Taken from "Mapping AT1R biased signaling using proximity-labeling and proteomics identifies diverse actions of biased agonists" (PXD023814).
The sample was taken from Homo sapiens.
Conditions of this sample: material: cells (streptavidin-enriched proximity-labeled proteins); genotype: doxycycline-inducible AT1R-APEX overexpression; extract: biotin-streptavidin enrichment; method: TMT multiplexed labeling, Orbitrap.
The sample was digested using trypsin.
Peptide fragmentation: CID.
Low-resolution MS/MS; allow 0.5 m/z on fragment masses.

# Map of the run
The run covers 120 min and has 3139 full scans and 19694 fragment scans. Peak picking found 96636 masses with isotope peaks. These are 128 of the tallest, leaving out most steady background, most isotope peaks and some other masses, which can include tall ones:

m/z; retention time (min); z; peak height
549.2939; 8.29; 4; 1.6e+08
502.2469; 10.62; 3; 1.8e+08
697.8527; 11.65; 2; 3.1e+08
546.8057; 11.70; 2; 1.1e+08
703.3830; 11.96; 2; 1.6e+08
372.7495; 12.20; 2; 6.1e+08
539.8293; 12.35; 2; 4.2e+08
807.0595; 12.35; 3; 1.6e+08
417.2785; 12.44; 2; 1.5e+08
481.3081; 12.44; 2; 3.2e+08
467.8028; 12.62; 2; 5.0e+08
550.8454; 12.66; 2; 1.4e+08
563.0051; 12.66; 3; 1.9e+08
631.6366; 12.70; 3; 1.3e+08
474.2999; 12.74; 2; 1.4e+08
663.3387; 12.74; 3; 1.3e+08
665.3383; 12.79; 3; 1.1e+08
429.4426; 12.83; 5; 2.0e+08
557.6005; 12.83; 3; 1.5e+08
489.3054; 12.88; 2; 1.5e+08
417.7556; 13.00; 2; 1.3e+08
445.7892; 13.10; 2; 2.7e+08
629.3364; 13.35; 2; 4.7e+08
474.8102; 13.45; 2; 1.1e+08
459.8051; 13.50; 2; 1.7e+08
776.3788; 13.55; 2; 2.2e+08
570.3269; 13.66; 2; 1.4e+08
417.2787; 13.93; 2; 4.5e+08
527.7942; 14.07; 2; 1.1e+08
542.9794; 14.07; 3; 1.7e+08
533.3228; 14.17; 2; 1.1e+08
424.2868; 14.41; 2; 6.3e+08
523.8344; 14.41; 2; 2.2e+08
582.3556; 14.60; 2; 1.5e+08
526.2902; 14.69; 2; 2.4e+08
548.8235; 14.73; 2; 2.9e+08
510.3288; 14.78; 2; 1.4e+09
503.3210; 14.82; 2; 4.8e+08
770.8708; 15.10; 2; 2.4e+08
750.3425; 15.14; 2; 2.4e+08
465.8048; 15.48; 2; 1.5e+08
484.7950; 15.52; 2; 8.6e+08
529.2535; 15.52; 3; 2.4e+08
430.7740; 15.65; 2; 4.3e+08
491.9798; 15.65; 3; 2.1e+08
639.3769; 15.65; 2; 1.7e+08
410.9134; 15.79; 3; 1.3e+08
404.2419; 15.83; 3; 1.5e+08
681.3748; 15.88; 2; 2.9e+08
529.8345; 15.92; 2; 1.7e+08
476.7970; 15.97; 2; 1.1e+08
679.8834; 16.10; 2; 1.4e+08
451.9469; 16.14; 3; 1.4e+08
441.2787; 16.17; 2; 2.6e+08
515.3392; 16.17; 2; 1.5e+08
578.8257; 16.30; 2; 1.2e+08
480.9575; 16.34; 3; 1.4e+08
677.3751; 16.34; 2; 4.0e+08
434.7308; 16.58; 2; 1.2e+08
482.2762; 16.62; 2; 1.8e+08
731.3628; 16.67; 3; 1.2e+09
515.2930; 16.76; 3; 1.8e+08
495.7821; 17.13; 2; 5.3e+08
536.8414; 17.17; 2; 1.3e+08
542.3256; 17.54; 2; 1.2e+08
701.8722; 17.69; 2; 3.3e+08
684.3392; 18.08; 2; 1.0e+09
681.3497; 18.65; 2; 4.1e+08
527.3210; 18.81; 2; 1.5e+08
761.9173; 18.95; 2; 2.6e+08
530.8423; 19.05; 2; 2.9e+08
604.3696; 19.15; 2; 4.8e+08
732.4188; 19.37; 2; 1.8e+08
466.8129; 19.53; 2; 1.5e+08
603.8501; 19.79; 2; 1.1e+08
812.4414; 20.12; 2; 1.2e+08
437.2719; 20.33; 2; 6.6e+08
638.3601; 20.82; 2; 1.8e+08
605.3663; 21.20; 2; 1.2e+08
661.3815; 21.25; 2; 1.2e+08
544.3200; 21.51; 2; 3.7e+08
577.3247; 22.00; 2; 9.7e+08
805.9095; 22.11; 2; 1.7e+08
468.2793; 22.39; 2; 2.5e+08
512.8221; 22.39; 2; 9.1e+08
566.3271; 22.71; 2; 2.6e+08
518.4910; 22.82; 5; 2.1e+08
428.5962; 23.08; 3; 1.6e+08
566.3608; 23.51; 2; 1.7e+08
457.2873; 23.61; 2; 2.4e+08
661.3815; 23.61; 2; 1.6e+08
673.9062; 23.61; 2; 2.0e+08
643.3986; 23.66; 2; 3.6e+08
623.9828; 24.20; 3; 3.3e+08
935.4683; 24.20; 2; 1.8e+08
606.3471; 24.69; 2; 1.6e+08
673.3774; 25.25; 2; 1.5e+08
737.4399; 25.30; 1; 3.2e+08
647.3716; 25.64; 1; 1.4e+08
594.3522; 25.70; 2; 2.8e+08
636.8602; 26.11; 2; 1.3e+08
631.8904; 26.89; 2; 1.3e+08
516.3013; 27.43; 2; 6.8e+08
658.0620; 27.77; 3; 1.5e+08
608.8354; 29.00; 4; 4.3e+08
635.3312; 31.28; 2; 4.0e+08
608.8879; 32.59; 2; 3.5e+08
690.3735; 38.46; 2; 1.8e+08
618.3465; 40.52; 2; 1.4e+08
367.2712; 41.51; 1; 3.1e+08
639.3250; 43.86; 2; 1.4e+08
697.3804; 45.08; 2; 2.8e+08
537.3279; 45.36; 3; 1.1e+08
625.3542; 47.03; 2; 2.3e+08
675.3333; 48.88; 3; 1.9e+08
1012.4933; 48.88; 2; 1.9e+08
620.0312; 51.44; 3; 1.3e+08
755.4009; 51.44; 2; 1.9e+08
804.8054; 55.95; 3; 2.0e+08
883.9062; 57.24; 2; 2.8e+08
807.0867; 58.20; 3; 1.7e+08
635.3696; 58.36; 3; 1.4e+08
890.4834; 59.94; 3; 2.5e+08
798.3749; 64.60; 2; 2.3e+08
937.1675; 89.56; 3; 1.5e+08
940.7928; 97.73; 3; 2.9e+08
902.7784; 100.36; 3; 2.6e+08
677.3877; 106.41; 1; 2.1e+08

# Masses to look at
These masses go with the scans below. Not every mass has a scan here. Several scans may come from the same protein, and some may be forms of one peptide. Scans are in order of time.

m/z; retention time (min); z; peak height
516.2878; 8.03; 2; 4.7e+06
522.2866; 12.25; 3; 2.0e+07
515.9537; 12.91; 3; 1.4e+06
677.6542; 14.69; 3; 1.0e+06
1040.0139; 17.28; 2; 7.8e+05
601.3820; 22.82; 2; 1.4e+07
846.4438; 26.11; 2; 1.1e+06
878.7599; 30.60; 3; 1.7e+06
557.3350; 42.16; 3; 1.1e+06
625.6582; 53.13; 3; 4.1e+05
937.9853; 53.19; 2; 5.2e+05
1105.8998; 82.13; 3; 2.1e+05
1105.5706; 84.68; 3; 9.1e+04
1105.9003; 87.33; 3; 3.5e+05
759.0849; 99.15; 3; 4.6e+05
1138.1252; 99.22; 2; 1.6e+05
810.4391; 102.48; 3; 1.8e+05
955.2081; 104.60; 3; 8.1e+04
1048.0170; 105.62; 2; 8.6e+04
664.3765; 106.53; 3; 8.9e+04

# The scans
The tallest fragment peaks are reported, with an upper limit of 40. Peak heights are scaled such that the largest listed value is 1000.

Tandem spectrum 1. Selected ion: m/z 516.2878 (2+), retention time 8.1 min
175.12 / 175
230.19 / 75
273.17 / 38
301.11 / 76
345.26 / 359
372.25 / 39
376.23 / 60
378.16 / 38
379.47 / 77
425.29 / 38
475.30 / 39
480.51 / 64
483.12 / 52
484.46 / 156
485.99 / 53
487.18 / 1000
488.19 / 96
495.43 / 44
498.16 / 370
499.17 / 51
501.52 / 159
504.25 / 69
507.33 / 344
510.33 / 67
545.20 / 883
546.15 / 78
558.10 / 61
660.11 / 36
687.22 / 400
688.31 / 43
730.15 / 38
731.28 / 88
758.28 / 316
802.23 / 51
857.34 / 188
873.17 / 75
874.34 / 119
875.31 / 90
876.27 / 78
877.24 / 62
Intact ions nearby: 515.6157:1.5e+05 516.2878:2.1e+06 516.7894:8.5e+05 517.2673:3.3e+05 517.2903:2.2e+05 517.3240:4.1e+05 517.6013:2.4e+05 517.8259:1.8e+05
Marked peaks:
ion	m/z
y1+	175.12
a1+	273.17
b1+	301.11
y3+	345.26
b2+	372.25
b3+	487.18
b3+ isotope	488.19
parent-H2O++	507.33
y5+	545.20
y5+ isotope	546.15
b4+	558.10
b5+	687.22
b5+ isotope	688.31
y7+	731.28
b6+	758.28
b7+	857.34
Best match: (tmt)-AADAEAVR [almost certain, 99%]

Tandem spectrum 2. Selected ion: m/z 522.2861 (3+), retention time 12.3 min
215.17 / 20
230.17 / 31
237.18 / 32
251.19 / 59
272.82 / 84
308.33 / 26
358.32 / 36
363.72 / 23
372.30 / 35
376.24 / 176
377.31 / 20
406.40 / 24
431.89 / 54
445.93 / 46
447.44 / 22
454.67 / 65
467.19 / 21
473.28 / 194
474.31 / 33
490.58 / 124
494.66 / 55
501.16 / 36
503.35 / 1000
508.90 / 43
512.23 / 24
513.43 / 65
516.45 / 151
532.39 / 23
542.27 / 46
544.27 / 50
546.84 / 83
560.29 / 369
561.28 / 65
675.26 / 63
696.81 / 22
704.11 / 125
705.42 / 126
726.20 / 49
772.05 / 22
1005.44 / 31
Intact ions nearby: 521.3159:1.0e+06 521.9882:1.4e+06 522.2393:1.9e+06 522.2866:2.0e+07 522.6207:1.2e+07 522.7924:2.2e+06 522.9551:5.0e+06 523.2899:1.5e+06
Marked peaks:
ion	m/z
y2++	237.18
b2++	251.19
b4++	372.30
y1+	376.24
y1+ isotope	377.31
y2+	473.28
y2+ isotope	474.31
b2+	501.16
b6++	503.35
parent-H2O+++	516.45
y3-H2O+	542.27
b7++	546.84
y3+	560.29
y3+ isotope	561.28
y4+	675.26
b6+	1005.44
Best match: (tmt)-RDNQFDSPK(tmt) [almost certain, 99%]

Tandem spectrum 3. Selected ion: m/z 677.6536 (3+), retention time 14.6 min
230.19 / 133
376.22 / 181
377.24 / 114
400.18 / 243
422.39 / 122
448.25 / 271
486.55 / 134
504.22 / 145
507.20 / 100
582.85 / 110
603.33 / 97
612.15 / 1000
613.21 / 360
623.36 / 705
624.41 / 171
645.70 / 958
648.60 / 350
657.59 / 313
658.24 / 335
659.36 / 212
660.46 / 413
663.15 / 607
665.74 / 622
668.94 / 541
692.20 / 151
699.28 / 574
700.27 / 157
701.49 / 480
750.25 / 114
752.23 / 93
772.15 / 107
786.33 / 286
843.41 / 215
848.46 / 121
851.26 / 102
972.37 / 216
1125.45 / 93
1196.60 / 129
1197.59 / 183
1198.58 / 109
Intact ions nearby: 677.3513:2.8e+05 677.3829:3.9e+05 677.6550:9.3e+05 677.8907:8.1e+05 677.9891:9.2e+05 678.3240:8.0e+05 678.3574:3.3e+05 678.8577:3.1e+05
Marked peaks:
ion	m/z
y4+	400.18
b7++	422.39
y6+	612.15
y6+ isotope	613.21
b11++	623.36
b4+	658.24
y7+	699.28
y7+ isotope	700.27
b13-H2O++	701.49
b14-H2O++ or b14-NH3++	750.25
y8+	786.33
b7+	843.41
b8+	972.37
Best match: (tmt)-GEELGGAEGDTSSPDPAGR [highly likely, 90%]

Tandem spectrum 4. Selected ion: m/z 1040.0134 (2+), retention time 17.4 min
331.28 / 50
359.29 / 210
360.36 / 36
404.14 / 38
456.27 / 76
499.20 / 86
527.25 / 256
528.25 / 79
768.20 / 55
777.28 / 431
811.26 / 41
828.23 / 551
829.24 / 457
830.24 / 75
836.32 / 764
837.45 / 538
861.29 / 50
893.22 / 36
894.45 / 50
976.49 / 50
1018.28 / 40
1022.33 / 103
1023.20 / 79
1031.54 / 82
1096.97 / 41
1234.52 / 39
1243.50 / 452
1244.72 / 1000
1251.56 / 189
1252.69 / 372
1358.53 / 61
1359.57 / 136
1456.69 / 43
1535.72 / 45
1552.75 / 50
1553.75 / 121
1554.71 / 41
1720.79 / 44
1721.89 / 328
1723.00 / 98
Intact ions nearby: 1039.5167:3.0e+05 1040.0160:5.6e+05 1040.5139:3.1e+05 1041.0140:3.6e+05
Marked peaks:
ion	m/z
a1+	331.28
b1+	359.29
b1+ isotope	360.36
y4+	404.14
b2+	456.27
a3+	499.20
b3+	527.25
b3+ isotope	528.25
y16++	777.28
y8-NH3+	811.26
y8+	828.23
b6+	836.32
b11-NH3+	1234.52
y13+	1243.50
b11+	1251.56
y14+	1358.53
y16-NH3+	1535.72
y16+	1552.75
y18+	1720.79
Best match: (tmt)-EPAPPN(deam)GSAAEPPTEAASR [highly likely, 90%]

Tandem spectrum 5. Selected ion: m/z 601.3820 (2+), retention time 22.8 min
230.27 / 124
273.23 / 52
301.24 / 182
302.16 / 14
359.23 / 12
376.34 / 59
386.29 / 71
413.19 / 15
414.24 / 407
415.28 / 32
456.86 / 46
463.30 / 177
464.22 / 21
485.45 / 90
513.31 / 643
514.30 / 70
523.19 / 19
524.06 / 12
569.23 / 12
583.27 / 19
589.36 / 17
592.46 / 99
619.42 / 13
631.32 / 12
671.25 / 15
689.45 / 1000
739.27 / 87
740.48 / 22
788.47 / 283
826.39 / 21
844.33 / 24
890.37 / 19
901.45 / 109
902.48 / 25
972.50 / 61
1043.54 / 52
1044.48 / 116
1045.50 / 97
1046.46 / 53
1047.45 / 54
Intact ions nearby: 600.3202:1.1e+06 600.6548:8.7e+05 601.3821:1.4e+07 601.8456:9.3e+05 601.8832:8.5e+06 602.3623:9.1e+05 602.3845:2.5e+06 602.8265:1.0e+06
Marked peaks:
ion	m/z
a1+	273.23
b1+	301.24
y1+	376.34
a2+	386.29
b2+	414.24
b2+ isotope	415.28
y2+	463.30
y2+ isotope	464.22
a3+	485.45
b3+	513.31
b3+ isotope	514.30
y4+	689.45
b5+	739.27
y5+	788.47
b6+	826.39
y6+	901.45
y6+ isotope	902.48
Best match: (tmt)-AIVPESK(tmt) [almost certain, 99%]

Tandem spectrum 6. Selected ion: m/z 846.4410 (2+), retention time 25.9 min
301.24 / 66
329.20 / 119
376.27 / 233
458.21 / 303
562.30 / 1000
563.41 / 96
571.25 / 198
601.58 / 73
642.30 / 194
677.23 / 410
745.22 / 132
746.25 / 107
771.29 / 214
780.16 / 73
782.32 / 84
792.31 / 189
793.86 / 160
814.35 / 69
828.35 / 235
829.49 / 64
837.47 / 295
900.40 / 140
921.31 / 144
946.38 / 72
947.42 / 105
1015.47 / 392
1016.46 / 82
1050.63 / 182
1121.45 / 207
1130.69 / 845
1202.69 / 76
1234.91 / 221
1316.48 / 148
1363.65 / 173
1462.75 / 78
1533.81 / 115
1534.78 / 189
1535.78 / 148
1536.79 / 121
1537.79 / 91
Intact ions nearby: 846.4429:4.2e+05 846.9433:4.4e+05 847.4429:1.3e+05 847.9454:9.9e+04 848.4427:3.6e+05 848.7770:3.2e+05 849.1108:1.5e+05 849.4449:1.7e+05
Marked peaks:
ion	m/z
a1+	301.24
b1+	329.20
y1+	376.27
b2+	458.21
y3+	562.30
y3+ isotope	563.41
b3+	571.25
b4+	642.30
y4+	677.23
b5+	771.29
y5+	792.31
parent-H2O++	837.47
b6+	900.40
y6+	921.31
b7+	1015.47
b7+ isotope	1016.46
y7+	1050.63
y8+	1121.45
b8+	1130.69
b10+	1316.48
y10+	1363.65
Best match: (tmt)-VELAEEDDGEK(tmt) [almost certain, 99%]

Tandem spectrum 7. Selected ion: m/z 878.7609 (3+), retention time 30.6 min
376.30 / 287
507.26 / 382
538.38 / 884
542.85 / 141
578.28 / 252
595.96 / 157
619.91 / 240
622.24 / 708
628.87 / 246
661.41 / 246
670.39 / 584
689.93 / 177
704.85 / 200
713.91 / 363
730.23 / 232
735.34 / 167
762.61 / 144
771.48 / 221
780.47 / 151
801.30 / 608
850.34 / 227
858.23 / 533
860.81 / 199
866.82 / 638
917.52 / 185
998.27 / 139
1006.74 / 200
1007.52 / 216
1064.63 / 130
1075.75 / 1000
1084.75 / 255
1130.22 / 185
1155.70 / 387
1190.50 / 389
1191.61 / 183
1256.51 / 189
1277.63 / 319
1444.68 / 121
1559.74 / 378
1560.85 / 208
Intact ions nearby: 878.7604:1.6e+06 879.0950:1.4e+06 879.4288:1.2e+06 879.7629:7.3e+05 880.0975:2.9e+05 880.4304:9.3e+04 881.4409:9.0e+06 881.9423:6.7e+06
Marked peaks:
ion	m/z
y1+	376.30
y2+	507.26
y7++	538.38
b8++	542.85
b9++	578.28
y8++	595.96
b10-H2O++	619.91
y3+	622.24
b10++	628.87
b11-H2O++	670.39
y10++	689.93
b12-H2O++	713.91
b4+	730.23
y4+	735.34
b13-H2O++	771.48
b13++	780.47
b5+	801.30
y5+	850.34
b6+	858.23
y15++	917.52
b17++	1006.74
b18++	1064.63
y7+	1075.75
b19++ or y19-NH3++	1130.22
b9+	1155.70
y8+	1190.50
y8+ isotope	1191.61
b10+	1256.51
y9+	1277.63
b12+	1444.68
b13+	1559.74
b13+ isotope	1560.85
Best match: (tmt)-EENQAGPEATTSDPQDLDMK(tmt) [almost certain, 99%]

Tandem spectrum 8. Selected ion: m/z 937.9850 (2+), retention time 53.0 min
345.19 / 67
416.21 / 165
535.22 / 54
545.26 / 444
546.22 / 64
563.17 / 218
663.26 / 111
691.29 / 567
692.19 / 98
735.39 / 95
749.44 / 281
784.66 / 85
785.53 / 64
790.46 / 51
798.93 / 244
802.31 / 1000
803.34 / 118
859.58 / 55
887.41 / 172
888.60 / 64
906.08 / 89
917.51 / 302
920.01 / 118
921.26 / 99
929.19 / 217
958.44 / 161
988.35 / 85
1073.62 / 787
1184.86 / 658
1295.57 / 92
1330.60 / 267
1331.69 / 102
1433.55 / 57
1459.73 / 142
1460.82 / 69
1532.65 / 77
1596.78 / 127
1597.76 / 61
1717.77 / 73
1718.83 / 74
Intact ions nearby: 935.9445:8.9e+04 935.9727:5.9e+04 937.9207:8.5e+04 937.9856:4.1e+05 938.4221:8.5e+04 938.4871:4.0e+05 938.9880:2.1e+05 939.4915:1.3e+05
Against scan 1, the neutral mass is about 843.39 Da heavier. The peaks in common include scan 1's y3+ and y5+. Moved by the same mass: scan 1's b3+ to 1330.60 (b10+ here).
Marked peaks:
ion	m/z
y3+	345.19
b1+	416.21
y5+	545.26
b2+	563.17
a3+	663.26
b3+	691.29
b3+ isotope	692.19
y8+	802.31
y8+ isotope	803.34
a5+	859.58
b5+	887.41
b5+ isotope	888.60
y9+	917.51
parent-H2O++	929.19
b6+	958.44
y10+	988.35
b7+	1073.62
y13-NH3+	1295.57
b10+	1330.60
b10+ isotope	1331.69
y14+	1459.73
y14+ isotope	1460.82
Best match: (tmt)-WFQPVAN(deam)AADAEAVR [almost certain, 99%]

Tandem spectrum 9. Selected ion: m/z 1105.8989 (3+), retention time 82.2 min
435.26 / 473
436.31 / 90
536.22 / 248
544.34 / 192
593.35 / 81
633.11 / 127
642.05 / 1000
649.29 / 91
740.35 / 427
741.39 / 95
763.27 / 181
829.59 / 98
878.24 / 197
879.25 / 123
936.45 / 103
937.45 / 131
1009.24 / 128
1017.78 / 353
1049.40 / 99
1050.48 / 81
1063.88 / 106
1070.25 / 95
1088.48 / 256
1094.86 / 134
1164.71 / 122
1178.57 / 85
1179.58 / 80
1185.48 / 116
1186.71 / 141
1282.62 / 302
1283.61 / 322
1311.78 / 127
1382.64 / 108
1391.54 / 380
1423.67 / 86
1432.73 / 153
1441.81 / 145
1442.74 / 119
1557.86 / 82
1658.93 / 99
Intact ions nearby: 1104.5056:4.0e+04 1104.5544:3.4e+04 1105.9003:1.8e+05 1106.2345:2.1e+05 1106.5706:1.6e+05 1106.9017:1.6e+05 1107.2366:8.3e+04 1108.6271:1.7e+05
Marked peaks:
ion	m/z
y3+	435.26
y3+ isotope	436.31
y4+	536.22
b3+	544.34
y10++	593.35
y11++	642.05
y5+	649.29
b5+	740.35
b5+ isotope	741.39
y6+	763.27
b13++	829.59
y7+	878.24
y7+ isotope	879.25
b7+	936.45
y16++	937.45
b16++	1017.78
y9+	1088.48
b9+	1178.57
y10+	1185.48
y11+	1282.62
Best match: (tmt)-NSLPVPVLETYNTC(cam)DTPPPLN(deam)NLTPYR [more likely than not, 80%]; alternatively (tmt)-NSLPVPVLETYNTC(cam)DTPPPLNN(deam)LTPYR [less likely, 15%]

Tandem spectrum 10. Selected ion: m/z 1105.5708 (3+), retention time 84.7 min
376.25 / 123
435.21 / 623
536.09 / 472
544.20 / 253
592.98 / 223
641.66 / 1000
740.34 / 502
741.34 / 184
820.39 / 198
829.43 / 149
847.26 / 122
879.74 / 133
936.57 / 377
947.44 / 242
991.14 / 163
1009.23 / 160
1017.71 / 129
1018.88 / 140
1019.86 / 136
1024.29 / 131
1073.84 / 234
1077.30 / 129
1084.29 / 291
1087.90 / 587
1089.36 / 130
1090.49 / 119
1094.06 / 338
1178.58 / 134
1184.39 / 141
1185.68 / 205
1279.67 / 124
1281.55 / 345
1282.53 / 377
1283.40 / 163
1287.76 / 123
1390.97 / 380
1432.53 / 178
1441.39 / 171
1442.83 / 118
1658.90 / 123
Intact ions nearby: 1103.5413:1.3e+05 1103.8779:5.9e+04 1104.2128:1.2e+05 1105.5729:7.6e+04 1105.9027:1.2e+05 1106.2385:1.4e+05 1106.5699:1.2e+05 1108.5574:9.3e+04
Marked peaks:
ion	m/z
y3+	435.21
y4+	536.09
b3+	544.20
y10++	592.98
b5+	740.34
b5+ isotope	741.34
y14++ or b13++	829.43
y15++	879.74
b7+	936.57
b16++	1017.71
y17++	1018.88
b9+	1178.58
y10+	1184.39
b10+	1279.67
y11+	1281.55
y25++ or b11+	1442.83
Best match: (tmt)-NSLPVPVLETYNTC(cam)DTPPPLNNLTPYR [almost certain, 99%]

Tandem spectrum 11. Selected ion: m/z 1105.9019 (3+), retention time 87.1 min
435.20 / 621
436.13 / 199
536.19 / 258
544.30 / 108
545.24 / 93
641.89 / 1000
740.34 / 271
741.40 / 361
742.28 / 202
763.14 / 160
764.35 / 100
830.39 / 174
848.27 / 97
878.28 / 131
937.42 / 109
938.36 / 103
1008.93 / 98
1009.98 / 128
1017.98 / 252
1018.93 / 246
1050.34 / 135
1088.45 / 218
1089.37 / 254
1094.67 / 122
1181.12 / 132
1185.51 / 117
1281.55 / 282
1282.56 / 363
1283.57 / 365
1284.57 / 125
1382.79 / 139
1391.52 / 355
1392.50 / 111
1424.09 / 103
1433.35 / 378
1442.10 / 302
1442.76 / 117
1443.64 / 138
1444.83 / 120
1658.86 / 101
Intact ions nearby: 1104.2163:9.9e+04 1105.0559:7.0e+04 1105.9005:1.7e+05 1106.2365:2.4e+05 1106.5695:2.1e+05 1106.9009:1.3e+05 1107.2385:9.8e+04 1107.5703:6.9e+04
Marked peaks:
ion	m/z
y3+	435.20
y3+ isotope	436.13
y4+	536.19
b3+	544.30
y11++	641.89
b5+	740.34
y14++	830.39
y7+	878.28
y16++	937.42
b16-H2O++ or b16-NH3++	1008.93
y17-H2O++	1009.98
b16++	1017.98
y9+	1088.45
y10+	1185.51
y11+	1282.56
y11+ isotope	1283.57
b11+	1442.76
y25++	1443.64
Best match: (tmt)-NSLPVPVLETYNTC(cam)DTPPPLN(deam)NLTPYR [about even, 45%]; alternatively (tmt)-NSLPVPVLETYNTC(cam)DTPPPLNN(deam)LTPYR [about even, 45%]

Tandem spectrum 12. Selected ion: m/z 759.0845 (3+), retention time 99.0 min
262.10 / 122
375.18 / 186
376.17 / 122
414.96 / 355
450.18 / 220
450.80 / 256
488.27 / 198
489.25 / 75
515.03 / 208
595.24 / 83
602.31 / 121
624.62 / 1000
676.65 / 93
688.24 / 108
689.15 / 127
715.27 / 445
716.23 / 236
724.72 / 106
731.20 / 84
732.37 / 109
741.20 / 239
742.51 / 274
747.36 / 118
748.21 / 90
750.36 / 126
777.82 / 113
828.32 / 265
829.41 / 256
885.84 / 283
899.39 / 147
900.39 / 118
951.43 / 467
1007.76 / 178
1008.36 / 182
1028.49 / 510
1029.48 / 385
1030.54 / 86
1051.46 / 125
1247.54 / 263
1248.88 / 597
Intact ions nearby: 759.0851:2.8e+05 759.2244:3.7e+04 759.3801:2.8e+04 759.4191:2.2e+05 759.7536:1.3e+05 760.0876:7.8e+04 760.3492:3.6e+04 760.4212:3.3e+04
Marked peaks:
ion	m/z
y2+	262.10
y3+	375.18
b7++	450.18
y4+	488.27
y4+ isotope	489.25
b4+	602.31
y11++	624.62
y6+	688.24
y12++	689.15
b5+	715.27
b5+ isotope	716.23
y13++	724.72
b6+ or y15-H2O++	828.32
b7+	899.39
b16++	951.43
b17++	1007.76
b8+	1028.49
b8+ isotope	1029.48
b18++	1051.46
y11+	1247.54
Best match: (tmt)-TGDVLLAEPADFESLLLSR [almost certain, 99%]

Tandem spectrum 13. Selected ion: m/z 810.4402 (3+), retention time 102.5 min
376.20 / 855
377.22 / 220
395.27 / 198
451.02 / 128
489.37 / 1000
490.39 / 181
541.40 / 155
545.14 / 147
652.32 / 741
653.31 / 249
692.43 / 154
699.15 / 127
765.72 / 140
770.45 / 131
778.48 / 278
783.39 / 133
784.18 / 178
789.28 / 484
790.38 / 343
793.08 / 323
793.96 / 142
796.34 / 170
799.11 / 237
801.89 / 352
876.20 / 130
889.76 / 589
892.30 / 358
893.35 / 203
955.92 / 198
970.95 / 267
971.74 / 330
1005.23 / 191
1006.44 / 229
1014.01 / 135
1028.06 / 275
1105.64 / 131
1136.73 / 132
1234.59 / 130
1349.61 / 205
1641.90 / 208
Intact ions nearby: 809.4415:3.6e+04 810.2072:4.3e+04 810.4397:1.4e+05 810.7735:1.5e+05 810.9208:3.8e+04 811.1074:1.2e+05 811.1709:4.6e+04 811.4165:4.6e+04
Marked peaks:
ion	m/z
y1+	376.20
y1+ isotope	377.22
y4++	395.27
y2+	489.37
y2+ isotope	490.39
y6++	541.40
b3+	545.14
y3+	652.32
y3+ isotope	653.31
b4+	692.43
y4+	789.28
b13++	889.76
b6+	892.30
b6+ isotope	893.35
b14++	970.95
b7+	1005.23
Best match: (tmt)-TLTFAELVEDYEHYIK(tmt) [almost certain, 99%]

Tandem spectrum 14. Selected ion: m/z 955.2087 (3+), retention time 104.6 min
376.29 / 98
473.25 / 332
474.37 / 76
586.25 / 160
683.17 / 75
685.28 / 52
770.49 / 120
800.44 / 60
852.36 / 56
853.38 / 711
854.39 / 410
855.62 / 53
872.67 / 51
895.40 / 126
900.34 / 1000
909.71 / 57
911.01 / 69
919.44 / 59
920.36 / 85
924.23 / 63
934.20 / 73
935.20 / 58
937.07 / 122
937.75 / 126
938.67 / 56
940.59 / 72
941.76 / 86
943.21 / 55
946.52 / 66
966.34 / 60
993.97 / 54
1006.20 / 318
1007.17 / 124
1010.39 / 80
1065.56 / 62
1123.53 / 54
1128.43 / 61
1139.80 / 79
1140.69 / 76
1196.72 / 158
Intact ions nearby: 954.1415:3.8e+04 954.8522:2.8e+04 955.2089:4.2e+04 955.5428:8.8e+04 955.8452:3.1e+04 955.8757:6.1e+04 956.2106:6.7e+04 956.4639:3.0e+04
Marked peaks:
ion	m/z
y1+	376.29
y2+	473.25
y2+ isotope	474.37
y3+	586.25
b5+	683.17
y4+	685.28
b6+	770.49
b13++	800.44
y6+	853.38
y6+ isotope	854.39
b15++	900.34
b16-H2O++	940.59
y15-H2O++ or y15-NH3++	941.76
b8-H2O+	946.52
b17++	1006.20
y8+	1065.56
Best match: (tmt)-EGPVASPPFMDLEQAVLPAVIPK(tmt) [highly likely, 90%]

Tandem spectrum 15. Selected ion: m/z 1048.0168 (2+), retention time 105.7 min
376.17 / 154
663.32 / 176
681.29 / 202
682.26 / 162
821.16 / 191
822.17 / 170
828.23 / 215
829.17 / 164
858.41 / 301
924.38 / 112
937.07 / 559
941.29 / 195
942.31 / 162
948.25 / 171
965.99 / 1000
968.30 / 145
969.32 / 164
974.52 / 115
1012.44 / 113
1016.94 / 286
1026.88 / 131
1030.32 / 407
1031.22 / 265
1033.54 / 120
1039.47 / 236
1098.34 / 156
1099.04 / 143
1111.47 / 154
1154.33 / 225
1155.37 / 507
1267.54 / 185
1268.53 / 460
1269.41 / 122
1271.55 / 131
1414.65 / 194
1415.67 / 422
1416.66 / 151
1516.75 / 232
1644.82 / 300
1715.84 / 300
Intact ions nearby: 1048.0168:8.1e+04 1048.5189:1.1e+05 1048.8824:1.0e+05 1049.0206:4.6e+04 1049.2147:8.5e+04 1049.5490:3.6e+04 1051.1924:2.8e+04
Marked peaks:
ion	m/z
y6+	681.29
b5+	821.16
y7+	828.23
y8-NH3+	924.38
y8+	941.29
b6+	968.30
b8+	1154.33
b9+	1267.54
b10+	1414.65
Best match: (tmt)-YAEDIFGELFTQANTF [more likely than not, 80%]

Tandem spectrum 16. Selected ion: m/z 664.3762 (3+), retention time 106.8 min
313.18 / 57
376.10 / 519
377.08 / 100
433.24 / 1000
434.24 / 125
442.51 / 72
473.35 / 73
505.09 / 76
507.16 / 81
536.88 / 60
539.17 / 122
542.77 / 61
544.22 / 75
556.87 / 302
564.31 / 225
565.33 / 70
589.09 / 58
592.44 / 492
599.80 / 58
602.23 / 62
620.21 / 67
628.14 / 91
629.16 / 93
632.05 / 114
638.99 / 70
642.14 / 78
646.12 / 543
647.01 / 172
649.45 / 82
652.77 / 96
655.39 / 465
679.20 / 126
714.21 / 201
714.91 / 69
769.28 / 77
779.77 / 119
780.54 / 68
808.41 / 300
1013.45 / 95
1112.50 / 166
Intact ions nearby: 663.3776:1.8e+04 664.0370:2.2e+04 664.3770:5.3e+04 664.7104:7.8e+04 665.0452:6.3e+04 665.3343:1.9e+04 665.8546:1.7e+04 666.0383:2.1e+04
Marked peaks:
ion	m/z
y1+	376.10
y1+ isotope	377.08
y2+	433.24
y2+ isotope	434.24
b7++	507.16
b8++	556.87
y3+	564.31
y3+ isotope	565.33
b9++	592.44
y4+	679.20
b11++	714.21
b5+	769.28
b12++	779.77
y5+ or b13++	808.41
b7+	1013.45
b8+	1112.50
Best match: (tmt)-ITVLLDEVAEDMGK(tmt) [almost certain, 99%]

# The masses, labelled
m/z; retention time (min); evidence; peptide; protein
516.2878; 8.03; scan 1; (tmt)-AADAEAVR; IRS4
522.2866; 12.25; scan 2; (tmt)-RDNQFDSPK(tmt); IRS4
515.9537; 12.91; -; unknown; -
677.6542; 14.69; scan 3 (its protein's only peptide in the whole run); (tmt)-GEELGGAEGDTSSPDPAGR; CARMIL2 (rests on one peptide)
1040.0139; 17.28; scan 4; (tmt)-EPAPPN(deam)GSAAEPPTEAASR; PALM
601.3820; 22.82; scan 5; (tmt)-AIVPESK(tmt); PLPP3
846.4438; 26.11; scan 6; (tmt)-VELAEEDDGEK(tmt); WNK1 (or a close relative)
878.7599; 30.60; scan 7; (tmt)-EENQAGPEATTSDPQDLDMK(tmt); PALM
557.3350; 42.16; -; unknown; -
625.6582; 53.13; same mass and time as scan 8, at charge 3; (tmt)-WFQPVAN(deam)AADAEAVR; IRS4
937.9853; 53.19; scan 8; (tmt)-WFQPVAN(deam)AADAEAVR; IRS4
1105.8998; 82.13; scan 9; (tmt)-NSLPVPVLETYNTC(cam)DTPPPLN(deam)NLTPYR (site uncertain); WASF2
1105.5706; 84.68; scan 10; (tmt)-NSLPVPVLETYNTC(cam)DTPPPLNNLTPYR; WASF2
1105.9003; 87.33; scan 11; (tmt)-NSLPVPVLETYNTC(cam)DTPPPLN(deam)NLTPYR (site uncertain); WASF2
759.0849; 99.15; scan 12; (tmt)-TGDVLLAEPADFESLLLSR; DDX20
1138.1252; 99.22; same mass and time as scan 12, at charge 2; (tmt)-TGDVLLAEPADFESLLLSR; DDX20
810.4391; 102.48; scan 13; (tmt)-TLTFAELVEDYEHYIK(tmt); DDX20
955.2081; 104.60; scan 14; (tmt)-EGPVASPPFMDLEQAVLPAVIPK(tmt); WNK1
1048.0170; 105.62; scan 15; (tmt)-YAEDIFGELFTQANTF (uncertain); WASF2, if the peptide is right
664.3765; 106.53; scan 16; (tmt)-ITVLLDEVAEDMGK(tmt); MALT1

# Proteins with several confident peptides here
- Scans 1, 2 and 8: 3 peptides of Insulin receptor substrate 4 (IRS4, O14654). These scans cover residues 1162-1176 and 1246-1254 of its 1257 residues.
- Scans 4 and 7: 2 peptides of Paralemmin-1 (PALM, O75781). These scans cover residues 339-377 of its 387 residues.
- Scans 6 and 14: 2 peptides of Serine/threonine-protein kinase WNK1 (WNK1, Q9H4A3). These scans cover residues 487-497 and 1973-1995 of its 2382 residues. 1 of the peptides could also come from a close relative.
- Scans 12 and 13: 2 peptides of Probable ATP-dependent RNA helicase DDX20 (DDX20, Q9UHI6). These scans cover residues 53-71 and 588-603 of its 824 residues.